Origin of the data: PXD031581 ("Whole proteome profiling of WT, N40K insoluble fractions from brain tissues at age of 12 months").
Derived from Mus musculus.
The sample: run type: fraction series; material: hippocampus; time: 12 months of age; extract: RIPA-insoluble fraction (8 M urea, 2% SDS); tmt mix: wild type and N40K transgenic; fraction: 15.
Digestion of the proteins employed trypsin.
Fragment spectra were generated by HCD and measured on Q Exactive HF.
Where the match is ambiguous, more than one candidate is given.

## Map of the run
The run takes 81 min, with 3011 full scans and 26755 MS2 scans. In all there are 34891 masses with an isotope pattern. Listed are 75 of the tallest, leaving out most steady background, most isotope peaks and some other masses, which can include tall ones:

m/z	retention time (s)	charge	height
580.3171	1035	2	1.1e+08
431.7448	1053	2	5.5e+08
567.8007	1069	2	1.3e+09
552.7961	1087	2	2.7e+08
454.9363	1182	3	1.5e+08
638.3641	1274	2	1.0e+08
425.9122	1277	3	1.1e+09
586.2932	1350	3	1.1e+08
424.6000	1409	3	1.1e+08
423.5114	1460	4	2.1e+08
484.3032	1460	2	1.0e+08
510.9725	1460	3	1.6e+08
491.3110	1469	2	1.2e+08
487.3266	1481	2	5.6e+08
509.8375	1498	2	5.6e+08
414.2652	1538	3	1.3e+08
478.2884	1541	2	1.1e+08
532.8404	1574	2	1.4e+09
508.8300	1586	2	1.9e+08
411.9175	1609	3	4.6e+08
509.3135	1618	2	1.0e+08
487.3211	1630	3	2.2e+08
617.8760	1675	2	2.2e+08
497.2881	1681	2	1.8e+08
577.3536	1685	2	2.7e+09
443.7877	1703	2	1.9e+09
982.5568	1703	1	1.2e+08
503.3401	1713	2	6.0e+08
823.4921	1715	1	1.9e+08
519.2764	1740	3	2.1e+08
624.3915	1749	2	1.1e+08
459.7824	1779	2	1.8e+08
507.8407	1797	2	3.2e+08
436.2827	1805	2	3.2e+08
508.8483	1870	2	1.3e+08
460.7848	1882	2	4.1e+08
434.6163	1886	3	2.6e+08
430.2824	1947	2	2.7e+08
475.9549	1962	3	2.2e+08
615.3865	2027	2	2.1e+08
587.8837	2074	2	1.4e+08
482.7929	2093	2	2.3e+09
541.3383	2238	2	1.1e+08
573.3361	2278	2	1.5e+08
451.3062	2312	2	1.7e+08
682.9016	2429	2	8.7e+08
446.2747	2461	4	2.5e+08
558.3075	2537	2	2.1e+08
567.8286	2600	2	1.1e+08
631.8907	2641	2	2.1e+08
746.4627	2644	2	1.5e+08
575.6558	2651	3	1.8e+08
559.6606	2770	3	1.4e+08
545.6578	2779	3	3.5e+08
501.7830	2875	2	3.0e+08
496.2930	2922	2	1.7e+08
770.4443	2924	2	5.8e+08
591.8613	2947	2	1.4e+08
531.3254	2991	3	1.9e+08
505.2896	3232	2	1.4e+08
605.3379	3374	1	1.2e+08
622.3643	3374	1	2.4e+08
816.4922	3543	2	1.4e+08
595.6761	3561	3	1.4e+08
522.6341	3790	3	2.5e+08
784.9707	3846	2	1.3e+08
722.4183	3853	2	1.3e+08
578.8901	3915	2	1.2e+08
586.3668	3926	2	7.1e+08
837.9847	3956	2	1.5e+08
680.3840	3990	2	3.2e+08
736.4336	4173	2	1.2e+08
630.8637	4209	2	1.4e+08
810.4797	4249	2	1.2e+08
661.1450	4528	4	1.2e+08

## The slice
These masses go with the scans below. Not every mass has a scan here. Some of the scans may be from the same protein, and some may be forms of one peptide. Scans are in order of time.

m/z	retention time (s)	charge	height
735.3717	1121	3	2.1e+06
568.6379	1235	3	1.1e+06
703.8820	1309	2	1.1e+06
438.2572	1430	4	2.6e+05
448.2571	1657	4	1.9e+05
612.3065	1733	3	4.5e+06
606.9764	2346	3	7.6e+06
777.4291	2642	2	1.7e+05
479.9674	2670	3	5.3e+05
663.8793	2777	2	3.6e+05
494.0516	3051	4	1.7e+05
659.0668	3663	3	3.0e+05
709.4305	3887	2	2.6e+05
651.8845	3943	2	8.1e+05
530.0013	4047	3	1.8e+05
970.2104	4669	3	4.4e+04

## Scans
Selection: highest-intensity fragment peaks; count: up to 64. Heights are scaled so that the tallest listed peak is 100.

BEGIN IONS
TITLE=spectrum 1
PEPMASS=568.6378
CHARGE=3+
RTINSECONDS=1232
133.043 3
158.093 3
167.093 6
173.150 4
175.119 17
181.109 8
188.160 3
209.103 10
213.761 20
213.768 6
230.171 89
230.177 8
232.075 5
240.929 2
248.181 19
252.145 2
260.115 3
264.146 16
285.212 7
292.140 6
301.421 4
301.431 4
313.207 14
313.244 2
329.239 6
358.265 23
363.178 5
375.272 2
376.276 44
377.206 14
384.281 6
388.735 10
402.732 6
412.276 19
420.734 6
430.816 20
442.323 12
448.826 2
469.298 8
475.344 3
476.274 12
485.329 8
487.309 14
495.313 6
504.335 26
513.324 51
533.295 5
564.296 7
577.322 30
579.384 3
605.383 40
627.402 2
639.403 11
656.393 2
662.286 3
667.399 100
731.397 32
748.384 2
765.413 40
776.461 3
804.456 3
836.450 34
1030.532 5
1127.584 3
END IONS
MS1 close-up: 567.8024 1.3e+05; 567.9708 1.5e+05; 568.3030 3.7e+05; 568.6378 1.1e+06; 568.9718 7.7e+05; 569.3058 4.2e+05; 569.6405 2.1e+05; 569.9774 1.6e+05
Annotated peaks: none
Putative peptide: not identified

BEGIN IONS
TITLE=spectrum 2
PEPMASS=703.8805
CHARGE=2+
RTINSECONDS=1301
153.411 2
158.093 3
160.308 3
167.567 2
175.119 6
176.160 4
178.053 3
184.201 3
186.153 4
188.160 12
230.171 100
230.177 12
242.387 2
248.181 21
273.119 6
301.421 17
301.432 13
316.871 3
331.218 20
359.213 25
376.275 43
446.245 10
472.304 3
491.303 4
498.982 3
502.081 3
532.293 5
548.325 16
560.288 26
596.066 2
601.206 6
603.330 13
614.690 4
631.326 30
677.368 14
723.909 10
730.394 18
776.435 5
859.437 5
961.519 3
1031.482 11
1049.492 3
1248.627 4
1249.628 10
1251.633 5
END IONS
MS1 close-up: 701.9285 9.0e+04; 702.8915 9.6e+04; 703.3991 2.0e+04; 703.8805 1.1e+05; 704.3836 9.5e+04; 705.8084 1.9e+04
Annotated peaks: 376.275 is y1+ +K(+229.16) | 491.303 is y2+ +D | 548.325 is y3+ +G | 677.368 is y4+ +E | 776.435 is y5+ +V | 961.519 is y7+ +NA | 359.213 is b1+ +(+229.16)-E | 446.245 is b2+ +S | 560.288 is b3+ +N | 631.326 is b4+ +A | 730.394 is b5+ +V | 859.437 is b6+ +E | 1031.482 is b8+ +GD | 331.218 is a1+ | 532.293 is a3+ | 603.330 is a4+ | 273.119 is int(SNA) | 230.171 is whole tag
Putative peptide: (+229.16)-ESNAVEGDK(+229.16)
Confidence in the match: confident
Source protein: Voltage-dependent N-type calcium channel subunit alpha-1B (Cacna1b, O55017)

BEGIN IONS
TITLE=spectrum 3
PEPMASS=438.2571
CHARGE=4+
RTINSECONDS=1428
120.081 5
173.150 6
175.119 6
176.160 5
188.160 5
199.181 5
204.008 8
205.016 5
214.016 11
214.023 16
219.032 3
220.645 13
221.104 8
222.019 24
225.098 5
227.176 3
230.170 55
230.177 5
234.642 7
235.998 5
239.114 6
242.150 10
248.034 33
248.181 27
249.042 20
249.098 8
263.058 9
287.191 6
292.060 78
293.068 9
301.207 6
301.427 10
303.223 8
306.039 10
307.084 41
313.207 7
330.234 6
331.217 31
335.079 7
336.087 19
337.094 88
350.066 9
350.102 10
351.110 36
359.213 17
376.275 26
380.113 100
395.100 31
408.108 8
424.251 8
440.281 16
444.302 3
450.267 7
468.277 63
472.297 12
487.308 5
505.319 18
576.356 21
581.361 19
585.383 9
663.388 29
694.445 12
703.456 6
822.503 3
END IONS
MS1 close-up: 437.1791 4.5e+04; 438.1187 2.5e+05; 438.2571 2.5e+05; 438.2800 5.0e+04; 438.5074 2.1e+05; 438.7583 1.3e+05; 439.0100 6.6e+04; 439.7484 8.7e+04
Annotated peaks: 376.275 is y1+ +K(+229.16) | 505.319 is y2+ +E | 576.356 is y3+ +A | 663.388 is y4+ +S | 331.217 is b1+ +(+229.16)-T | 468.277 is b2+ +H | 234.642 is b2++ | 581.361 is b3+ +L | 694.445 is b4+ +L | 822.503 is b5+ +Q | 487.308 is y2-H2O+ | 450.267 is b2-H2O+ | 303.223 is a1+ | 440.281 is a2+ | 230.170 is whole tag
Putative peptide: (+229.16)-THLLQQHSAEK(+229.16)
Confidence in the match: confident
Source protein: Centrosomal protein of 112 kDa (Cep112, Q5PR68)

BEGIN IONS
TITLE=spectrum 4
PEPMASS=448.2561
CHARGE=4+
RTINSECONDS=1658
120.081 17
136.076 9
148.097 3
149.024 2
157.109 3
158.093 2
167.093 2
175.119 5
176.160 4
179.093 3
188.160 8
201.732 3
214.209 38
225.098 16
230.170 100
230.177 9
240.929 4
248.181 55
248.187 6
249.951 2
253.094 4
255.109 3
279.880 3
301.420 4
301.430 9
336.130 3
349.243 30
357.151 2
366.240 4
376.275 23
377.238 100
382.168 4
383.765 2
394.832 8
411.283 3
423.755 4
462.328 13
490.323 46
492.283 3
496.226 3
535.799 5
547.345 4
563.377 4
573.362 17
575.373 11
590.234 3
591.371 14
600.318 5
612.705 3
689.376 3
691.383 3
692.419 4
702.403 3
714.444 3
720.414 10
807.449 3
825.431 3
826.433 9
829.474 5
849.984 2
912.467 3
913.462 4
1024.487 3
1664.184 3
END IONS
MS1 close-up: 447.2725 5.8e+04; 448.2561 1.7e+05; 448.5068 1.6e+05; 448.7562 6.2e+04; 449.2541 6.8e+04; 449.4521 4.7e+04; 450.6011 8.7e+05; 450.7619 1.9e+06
Annotated peaks: 376.275 is y1+ +K(+229.16) | 575.373 is y3+ +QA | 366.240 is y4++ +R | 423.755 is y5++ +D | 492.283 is y6++ +H | 535.799 is y7++ +S | 600.318 is y8++ +E | 377.238 is b1+ +(+229.16)-F | 490.323 is b2+ +L | 591.371 is b3+ +T | 720.414 is b4+ +E | 807.449 is b5+ +S | 714.444 is y4-NH3+ | 829.474 is y5-NH3+ | 573.362 is b3-H2O+ | 702.403 is b4-H2O+ | 349.243 is a1+ | 462.328 is a2+ | 563.377 is a3+ | 692.419 is a4+ | 225.098 is int(SH) | 253.094 is int(HD) | 496.226 is int(SHDR) | 120.081 is imm. F | 230.170 is whole tag
Putative peptide: (+229.16)-FLTESHDRQAK(+229.16)
Confidence in the match: confident
Source protein: Serine protease HTRA1 (Htra1, Q9R118)

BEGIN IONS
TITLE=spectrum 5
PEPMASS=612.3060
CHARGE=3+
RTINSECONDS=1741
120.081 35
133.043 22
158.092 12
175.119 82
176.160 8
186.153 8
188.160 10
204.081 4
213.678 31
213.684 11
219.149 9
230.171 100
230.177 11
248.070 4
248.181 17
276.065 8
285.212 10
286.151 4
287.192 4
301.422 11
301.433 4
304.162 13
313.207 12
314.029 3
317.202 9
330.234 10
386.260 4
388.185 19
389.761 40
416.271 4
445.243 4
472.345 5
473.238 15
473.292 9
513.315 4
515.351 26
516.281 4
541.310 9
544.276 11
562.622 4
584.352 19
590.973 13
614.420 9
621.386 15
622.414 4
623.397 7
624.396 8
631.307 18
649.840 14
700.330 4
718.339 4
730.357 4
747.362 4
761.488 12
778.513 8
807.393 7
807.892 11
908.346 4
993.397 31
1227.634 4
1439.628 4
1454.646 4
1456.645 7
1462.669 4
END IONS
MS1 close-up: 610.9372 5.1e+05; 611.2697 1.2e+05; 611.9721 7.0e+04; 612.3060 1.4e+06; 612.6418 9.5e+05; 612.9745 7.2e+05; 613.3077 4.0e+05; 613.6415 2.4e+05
Annotated peaks: 175.119 is y1+ +R | 778.513 is y4+ +FVK(+229.16) | 389.761 is y4++ | 1227.634 is y8+ | 649.840 is y9++ +A | 158.092 is y1-NH3+ | 515.351 is y2-NH3+ | 614.420 is y3-NH3+ | 761.488 is y4-NH3+ | 473.238 is b2-CH4SO+ | 544.276 is b3-CH4SO+ | 631.307 is b4-CH4SO+ | 718.339 is b5-CH4SO+ | 993.397 is b7-CH4SO+ | 590.973 is p-CH4SO+++ | 120.081 is imm. F | 133.043 is imm. C(cam) | 230.171 is whole tag
Putative peptide: (+229.16)-M(+15.99)C(+57.02)ASSC(+57.02)DFVK(+229.16)R
Confidence in the match: probable
Source protein: Lymphocyte antigen 6H (Ly6h, Q9WUC3)

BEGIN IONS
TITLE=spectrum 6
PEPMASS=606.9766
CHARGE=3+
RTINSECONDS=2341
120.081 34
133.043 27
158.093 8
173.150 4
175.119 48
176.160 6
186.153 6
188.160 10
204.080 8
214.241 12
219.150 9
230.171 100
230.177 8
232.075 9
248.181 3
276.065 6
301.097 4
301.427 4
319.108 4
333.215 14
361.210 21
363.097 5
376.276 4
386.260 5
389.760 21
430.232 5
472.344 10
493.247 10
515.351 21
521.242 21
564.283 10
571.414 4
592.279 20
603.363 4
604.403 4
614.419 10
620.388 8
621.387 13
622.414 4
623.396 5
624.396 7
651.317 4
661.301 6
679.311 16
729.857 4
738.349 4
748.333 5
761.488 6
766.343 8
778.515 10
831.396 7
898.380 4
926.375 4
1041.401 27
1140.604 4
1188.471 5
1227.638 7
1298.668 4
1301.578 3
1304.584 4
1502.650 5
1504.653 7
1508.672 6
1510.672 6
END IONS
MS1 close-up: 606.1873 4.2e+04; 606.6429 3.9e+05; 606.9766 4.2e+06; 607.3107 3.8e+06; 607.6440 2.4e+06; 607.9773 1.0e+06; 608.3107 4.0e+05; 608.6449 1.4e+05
Against scan 5, this peptide measures about 15.99 Da lighter. Recurring here: scan 5's y1+, y4+, y4++ and y8+.
Annotated peaks: 175.119 is y1+ +R | 778.515 is y4+ +FVK(+229.16) | 389.760 is y4++ | 1140.604 is y7+ +SC(+57.02)D | 1227.638 is y8+ +S | 1298.668 is y9+ +A | 729.857 is y10++ +C(+57.02) | 361.210 is b1+ +(+229.16)-M | 521.242 is b2+ +C(+57.02) | 592.279 is b3+ +A | 679.311 is b4+ +S | 766.343 is b5+ +S | 926.375 is b6+ +C(+57.02) | 1041.401 is b7+ +D | 1188.471 is b8+ +F | 158.093 is y1-NH3+ | 515.351 is y2-NH3+ | 614.419 is y3-NH3+ | 761.488 is y4-NH3+ | 661.301 is b4-H2O+ | 748.333 is b5-H2O+ | 333.215 is a1+ | 493.247 is a2+ | 564.283 is a3+ | 651.317 is a4+ | 738.349 is a5+ | 898.380 is a6+ | 204.080 is int(C(+57.02)A-CO) | 232.075 is int(C(+57.02)A) | 276.065 is int(C(+57.02)D) | 301.097 is int(C(+57.02)AS-H2O) | 319.108 is int(C(+57.02)AS) | 363.097 is int(SC(+57.02)D) | 604.403 is int(FVK(+229.16)) | 120.081 is imm. F | 133.043 is imm. C(cam) | 230.171 is whole tag
Putative peptide: (+229.16)-MC(+57.02)ASSC(+57.02)DFVK(+229.16)R
Confidence in the match: confident
Source protein: Lymphocyte antigen 6H (Ly6h, Q9WUC3)

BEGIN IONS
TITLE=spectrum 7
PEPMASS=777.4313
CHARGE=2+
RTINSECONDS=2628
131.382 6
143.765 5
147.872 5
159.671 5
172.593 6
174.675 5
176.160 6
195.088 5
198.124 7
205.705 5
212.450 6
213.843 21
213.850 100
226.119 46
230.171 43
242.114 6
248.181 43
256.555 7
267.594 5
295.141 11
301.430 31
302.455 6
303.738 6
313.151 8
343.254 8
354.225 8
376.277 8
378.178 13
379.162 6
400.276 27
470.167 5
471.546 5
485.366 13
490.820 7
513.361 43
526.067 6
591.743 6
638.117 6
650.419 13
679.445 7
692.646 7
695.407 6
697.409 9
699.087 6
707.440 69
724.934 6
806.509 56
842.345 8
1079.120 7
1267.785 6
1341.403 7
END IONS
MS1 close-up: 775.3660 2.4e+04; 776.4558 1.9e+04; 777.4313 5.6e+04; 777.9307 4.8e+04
Annotated peaks: 343.254 is b1+ +(+229.16)-L | 400.276 is b2+ +G | 513.361 is b3+ +L | 650.419 is b4+ +H | 707.440 is b5+ +G | 806.509 is b6+ +V | 485.366 is a3+ | 679.445 is a5+ | 295.141 is int(PQS-H2O) | 313.151 is int(PQS) | 230.171 is whole tag
Putative peptide: (+229.16)-LGLHGVPQSTAASS
Confidence in the match: possible
Source protein: Dual specificity tyrosine-phosphorylation-regulated kinase 1B (Dyrk1b, Q9Z188), if the peptide is right

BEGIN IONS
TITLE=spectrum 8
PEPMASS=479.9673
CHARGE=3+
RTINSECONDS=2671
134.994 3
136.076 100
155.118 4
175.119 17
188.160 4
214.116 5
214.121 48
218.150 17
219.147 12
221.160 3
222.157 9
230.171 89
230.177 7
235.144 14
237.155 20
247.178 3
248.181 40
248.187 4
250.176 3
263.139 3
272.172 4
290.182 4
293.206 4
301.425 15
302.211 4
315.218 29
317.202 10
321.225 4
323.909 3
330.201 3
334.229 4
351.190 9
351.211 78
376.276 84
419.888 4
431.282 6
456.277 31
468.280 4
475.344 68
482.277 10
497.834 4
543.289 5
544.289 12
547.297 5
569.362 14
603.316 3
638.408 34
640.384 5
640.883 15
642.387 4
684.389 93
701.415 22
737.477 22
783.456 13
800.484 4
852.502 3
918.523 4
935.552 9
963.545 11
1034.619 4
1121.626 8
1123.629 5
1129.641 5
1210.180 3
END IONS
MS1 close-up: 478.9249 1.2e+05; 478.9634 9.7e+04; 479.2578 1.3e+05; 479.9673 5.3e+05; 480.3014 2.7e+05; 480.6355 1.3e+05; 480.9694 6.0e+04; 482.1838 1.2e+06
Annotated peaks: 376.276 is y1+ +K(+229.16) | 475.344 is y2+ +V | 638.408 is y3+ +Y | 737.477 is y4+ +V | 852.502 is y5+ +D | 317.202 is b1+ +(+229.16)-S | 237.155 is b2++ +R | 701.415 is b4+ +LD | 351.211 is b4++ | 800.484 is b5+ +V | 963.545 is b6+ +Y | 482.277 is b6++ | 456.277 is b2-NH3+ | 569.362 is b3-NH3+ | 684.389 is b4-NH3+ | 783.456 is b5-NH3+ | 935.552 is a6+ | 235.144 is int(VY-CO) | 263.139 is int(VY) | 136.076 is imm. Y | 230.171 is whole tag
Putative peptide: (+229.16)-SRLDVYVK(+229.16)
Confidence in the match: confident
Source protein: Lipase (Lipo3, Q3UT41)

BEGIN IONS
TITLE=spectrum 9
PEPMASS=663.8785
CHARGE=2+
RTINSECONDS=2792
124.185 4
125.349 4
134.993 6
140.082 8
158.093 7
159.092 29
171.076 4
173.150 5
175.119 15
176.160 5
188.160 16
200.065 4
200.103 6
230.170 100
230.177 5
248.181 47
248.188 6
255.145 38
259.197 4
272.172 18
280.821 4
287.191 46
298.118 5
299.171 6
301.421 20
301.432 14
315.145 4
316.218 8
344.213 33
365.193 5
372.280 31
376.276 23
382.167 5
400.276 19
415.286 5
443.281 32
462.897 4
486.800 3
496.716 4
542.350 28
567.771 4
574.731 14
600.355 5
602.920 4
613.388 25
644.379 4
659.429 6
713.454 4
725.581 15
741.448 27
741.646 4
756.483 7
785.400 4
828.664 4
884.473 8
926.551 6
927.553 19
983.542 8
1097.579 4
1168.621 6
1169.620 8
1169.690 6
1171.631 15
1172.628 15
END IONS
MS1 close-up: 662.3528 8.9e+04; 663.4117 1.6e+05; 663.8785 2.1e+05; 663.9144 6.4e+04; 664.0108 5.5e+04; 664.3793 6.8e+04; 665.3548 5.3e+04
Annotated peaks: 175.119 is y1+ +R | 272.172 is y2+ +P | 785.400 is y6+ | 884.473 is y7+ +V | 983.542 is y8+ +V | 344.213 is b1+ +(+229.16)-N | 443.281 is b2+ +V | 542.350 is b3+ +V | 613.388 is b4+ +A | 741.448 is b5+ +Q | 158.093 is y1-NH3+ | 255.145 is y2-NH3+ | 316.218 is a1+ | 415.286 is a2+ | 713.454 is a5+ | 299.171 is int(VAQ) | 159.092 is imm. W | 230.170 is whole tag
Putative peptide: (+229.16)-NVVAQWQPR
Confidence in the match: confident
Source protein: Tuftelin-interacting protein 11 (Tfip11, Q9ERA6)

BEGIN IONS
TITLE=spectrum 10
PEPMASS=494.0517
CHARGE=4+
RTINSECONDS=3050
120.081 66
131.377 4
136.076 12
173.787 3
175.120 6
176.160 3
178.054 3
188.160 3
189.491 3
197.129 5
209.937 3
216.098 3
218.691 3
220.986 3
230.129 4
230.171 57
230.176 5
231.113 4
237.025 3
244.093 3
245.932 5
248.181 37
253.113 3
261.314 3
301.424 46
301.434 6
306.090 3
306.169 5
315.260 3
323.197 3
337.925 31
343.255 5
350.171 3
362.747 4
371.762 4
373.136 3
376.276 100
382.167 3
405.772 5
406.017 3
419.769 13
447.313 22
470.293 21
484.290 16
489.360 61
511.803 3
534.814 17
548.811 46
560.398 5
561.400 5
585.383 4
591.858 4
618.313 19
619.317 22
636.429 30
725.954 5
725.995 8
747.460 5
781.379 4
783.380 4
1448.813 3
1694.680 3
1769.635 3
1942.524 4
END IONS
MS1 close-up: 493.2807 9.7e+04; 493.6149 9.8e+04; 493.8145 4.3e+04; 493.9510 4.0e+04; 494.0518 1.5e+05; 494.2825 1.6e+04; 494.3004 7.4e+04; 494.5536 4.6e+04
Annotated peaks: 376.276 is y1+ +K(+229.16) | 489.360 is y2+ +L | 636.429 is y3+ +F | 362.747 is b2++ +(+229.16)-K(+229.16)H | 419.769 is b3++ +N | 484.290 is b4++ +E | 323.197 is b4+++ | 548.811 is b5++ +E | 747.460 is y4-NH3+ | 216.098 is int(NE-CO) | 244.093 is int(NE) | 373.136 is int(NEE) | 120.081 is imm. F | 230.171 is whole tag
Putative peptide: (+229.16)-K(+229.16)HNEEIQFLK(+229.16)
Confidence in the match: confident
Source protein: Axonemal dynein light intermediate polypeptide 1 (Dnali1, Q8BVN8)

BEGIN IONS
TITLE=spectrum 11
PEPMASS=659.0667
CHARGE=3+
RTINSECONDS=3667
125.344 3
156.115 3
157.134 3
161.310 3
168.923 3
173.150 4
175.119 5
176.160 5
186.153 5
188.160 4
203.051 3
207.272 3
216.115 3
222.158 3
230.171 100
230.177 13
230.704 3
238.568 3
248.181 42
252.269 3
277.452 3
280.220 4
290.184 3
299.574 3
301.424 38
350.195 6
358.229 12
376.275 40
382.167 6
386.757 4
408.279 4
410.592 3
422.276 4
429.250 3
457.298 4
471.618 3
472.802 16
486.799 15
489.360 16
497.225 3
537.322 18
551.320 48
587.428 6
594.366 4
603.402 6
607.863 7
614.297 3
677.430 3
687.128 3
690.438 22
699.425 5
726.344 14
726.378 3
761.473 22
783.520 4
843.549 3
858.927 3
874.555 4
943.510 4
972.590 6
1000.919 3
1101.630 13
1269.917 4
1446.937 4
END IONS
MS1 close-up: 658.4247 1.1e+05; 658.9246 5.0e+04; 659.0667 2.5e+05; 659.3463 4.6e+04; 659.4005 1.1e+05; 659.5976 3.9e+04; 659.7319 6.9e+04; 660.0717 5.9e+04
Annotated peaks: 376.275 is y1+ +K(+229.16) | 489.360 is y2+ +L | 603.402 is y3+ +N | 690.438 is y4+ +S | 761.473 is y5+ +A | 874.555 is y6+ +L | 587.428 is b1+ +(+229.16)-K(+229.16) | 386.757 is b3++ +AN | 843.549 is b4+ +A | 422.276 is b4++ | 972.590 is b5+ +E | 486.799 is b5++ | 1101.630 is b6+ +E | 551.320 is b6++ | 607.863 is b7++ +L | 230.171 is whole tag
Putative peptide: (+229.16)-K(+229.16)ANAEELASNLK(+229.16)
Confidence in the match: confident
Source protein: ATP-dependent RNA helicase DDX42 (Ddx42, Q810A7)

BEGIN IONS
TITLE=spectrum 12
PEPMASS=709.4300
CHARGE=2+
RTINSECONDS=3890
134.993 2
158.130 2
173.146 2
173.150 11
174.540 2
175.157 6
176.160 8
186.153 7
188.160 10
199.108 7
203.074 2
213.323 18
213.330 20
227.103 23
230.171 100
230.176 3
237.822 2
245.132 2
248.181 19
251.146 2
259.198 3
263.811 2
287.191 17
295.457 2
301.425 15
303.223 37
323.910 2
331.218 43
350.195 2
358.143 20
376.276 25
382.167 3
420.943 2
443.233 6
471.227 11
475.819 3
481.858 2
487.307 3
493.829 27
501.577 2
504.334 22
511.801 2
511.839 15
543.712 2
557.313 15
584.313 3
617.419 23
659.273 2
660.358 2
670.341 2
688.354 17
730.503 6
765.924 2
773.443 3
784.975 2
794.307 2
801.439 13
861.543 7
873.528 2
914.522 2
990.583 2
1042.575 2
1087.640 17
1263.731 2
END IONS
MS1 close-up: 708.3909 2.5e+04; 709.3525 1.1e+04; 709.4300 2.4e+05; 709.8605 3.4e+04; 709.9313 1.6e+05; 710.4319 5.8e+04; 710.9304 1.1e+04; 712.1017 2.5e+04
Annotated peaks: 376.276 is y1+ +K(+229.16) | 504.334 is y2+ +Q | 617.419 is y3+ +I | 730.503 is y4+ +I | 861.543 is y5+ +M | 990.583 is y6+ +E | 1087.640 is y7+ +P | 331.218 is b1+ +(+229.16)-T | 557.313 is b3+ +PE | 688.354 is b4+ +M | 801.439 is b5+ +I | 914.522 is b6+ +I | 1042.575 is b7+ +Q | 487.307 is y2-NH3+ | 670.341 is b4-H2O+ | 303.223 is a1+ | 660.358 is a4+ | 773.443 is a5+ | 358.143 is int(PEM) | 471.227 is int(PEMI) | 584.313 is int(PEMII) | 230.171 is whole tag
Putative peptide: (+229.16)-TPEMIIQK(+229.16)
Confidence in the match: confident
Source protein: AHNAK nucleoprotein (Ahnak, E9Q616)

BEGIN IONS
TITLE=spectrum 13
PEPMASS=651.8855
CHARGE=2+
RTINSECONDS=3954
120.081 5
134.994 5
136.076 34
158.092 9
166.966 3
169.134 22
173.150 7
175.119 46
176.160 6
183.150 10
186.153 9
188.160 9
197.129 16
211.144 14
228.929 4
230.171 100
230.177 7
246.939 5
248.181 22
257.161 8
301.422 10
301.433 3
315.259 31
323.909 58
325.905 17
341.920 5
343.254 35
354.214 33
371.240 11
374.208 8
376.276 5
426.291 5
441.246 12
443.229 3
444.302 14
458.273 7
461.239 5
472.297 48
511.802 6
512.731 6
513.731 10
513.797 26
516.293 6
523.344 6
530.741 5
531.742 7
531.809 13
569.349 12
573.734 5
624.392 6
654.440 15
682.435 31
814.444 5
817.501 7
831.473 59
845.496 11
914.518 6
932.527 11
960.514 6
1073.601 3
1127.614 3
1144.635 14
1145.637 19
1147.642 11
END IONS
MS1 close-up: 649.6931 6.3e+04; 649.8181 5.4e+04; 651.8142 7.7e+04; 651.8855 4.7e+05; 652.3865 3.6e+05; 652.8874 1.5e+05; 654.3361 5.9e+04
Annotated peaks: 175.119 is y1+ +R | 371.240 is y3+ +PV | 458.273 is y4+ +S | 831.473 is y7+ +PLY | 960.514 is y8+ +E | 343.254 is b1+ +(+229.16)-L | 472.297 is b2+ +E | 569.349 is b3+ +P | 682.435 is b4+ +L | 845.496 is b5+ +Y | 932.527 is b6+ +S | 158.092 is y1-NH3+ | 257.161 is y2-NH3+ | 354.214 is y3-NH3+ | 441.246 is y4-NH3+ | 814.444 is y7-NH3+ | 914.518 is b6-H2O+ | 315.259 is a1+ | 444.302 is a2+ | 654.440 is a4+ | 817.501 is a5+ | 169.134 is int(PV-CO) | 183.150 is int(PL-CO) | 197.129 is int(PV) | 211.144 is int(PL) | 374.208 is int(PLY) | 461.239 is int(PLYS) | 136.076 is imm. Y | 230.171 is whole tag
Putative peptide: (+229.16)-LEPLYSPVR
Confidence in the match: confident
Source protein: Tuftelin-interacting protein 11 (Tfip11, Q9ERA6)

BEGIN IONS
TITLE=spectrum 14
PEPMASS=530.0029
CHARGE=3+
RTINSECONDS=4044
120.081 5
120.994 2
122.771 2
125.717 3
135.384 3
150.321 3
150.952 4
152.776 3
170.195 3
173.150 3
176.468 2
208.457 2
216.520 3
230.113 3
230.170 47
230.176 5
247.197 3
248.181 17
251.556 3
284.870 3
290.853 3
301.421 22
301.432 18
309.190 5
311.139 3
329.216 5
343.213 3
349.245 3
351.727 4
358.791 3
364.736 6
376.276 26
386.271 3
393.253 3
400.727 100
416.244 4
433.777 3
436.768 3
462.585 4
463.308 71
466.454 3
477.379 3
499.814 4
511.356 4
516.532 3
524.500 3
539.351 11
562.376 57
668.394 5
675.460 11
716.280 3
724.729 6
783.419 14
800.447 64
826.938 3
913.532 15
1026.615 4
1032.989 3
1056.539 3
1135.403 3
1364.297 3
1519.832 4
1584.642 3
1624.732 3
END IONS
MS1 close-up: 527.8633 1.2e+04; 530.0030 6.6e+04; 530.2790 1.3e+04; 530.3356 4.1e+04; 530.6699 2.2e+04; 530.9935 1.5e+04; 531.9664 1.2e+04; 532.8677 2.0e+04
Annotated peaks: 376.276 is y1+ +K(+229.16) | 463.308 is y2+ +S | 562.376 is y3+ +V | 675.460 is y4+ +I | 386.271 is b1+ +(+229.16)-R | 343.213 is b4++ +GIE | 800.447 is b5+ +D | 400.727 is b5++ | 913.532 is b6+ +I | 1026.615 is b7+ +I | 539.351 is b3-NH3+ | 668.394 is b4-NH3+ | 783.419 is b5-NH3+ | 230.170 is whole tag
Putative peptide: (+229.16)-RGIEDIIVSK(+229.16)
Confidence in the match: confident
Source protein: Crooked neck-like protein 1 (Crnkl1, P63154)

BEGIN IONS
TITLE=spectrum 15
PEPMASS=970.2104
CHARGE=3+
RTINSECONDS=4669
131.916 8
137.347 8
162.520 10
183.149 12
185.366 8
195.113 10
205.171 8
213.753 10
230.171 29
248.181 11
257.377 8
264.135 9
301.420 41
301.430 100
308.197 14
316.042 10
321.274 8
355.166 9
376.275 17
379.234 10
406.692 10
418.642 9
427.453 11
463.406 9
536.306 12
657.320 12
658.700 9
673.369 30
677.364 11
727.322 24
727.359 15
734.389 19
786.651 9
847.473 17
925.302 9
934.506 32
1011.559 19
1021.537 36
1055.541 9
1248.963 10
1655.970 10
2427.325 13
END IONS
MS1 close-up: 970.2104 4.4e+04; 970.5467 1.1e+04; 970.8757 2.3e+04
Annotated peaks: 376.275 is y1+ +K(+229.16) | 536.306 is y2+ +C(+57.02) | 673.369 is y3+ +H | 1011.559 is y6+ +PLQ | 677.364 is b5+ | 734.389 is b6+ +G | 847.473 is b7+ +L | 934.506 is b8+ +S | 1021.537 is b9+ +S | 308.197 is int(PPL) | 379.234 is int(PPLA) | 230.171 is whole tag
Putative peptide: (+229.16)-TTSGTGLSSPPLAAQTVVPLQHC(+57.02)K(+229.16)
Confidence in the match: probable
Source protein: Transmembrane protein 39B (Tmem39b, Q810L4)

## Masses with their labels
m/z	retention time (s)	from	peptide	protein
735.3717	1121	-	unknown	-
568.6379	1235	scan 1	unknown	-
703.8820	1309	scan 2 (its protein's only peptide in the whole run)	(+229.16)-ESNAVEGDK(+229.16)	Cacna1b (rests on one peptide)
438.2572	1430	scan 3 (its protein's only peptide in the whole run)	(+229.16)-THLLQQHSAEK(+229.16)	Cep112 (rests on one peptide)
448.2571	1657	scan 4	(+229.16)-FLTESHDRQAK(+229.16)	Htra1
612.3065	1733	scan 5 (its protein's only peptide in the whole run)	(+229.16)-M(+15.99)C(+57.02)ASSC(+57.02)DFVK(+229.16)R	Ly6h (rests on one peptide)
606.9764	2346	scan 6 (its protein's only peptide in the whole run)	(+229.16)-MC(+57.02)ASSC(+57.02)DFVK(+229.16)R	Ly6h (rests on one peptide)
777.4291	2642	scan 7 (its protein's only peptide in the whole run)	(+229.16)-LGLHGVPQSTAASS (uncertain)	Dyrk1b, if the peptide is right (rests on one peptide)
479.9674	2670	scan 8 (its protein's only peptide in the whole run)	(+229.16)-SRLDVYVK(+229.16)	Lipo3 (rests on one peptide)
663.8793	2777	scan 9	(+229.16)-NVVAQWQPR	Tfip11
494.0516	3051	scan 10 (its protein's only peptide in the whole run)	(+229.16)-K(+229.16)HNEEIQFLK(+229.16)	Dnali1 (rests on one peptide)
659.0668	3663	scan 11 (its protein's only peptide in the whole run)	(+229.16)-K(+229.16)ANAEELASNLK(+229.16)	Ddx42 (rests on one peptide)
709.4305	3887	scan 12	(+229.16)-TPEMIIQK(+229.16)	Ahnak
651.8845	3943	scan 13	(+229.16)-LEPLYSPVR	Tfip11
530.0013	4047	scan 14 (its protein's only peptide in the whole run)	(+229.16)-RGIEDIIVSK(+229.16)	Crnkl1 (rests on one peptide)
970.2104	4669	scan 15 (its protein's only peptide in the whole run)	(+229.16)-TTSGTGLSSPPLAAQTVVPLQHC(+57.02)K(+229.16)	Tmem39b (rests on one peptide)

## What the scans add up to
- Scans 9 and 13: 2 peptides of Tuftelin-interacting protein 11 (Tfip11, Q9ERA6). These scans cover residues 492-500 and 564-572 of its 838 residues.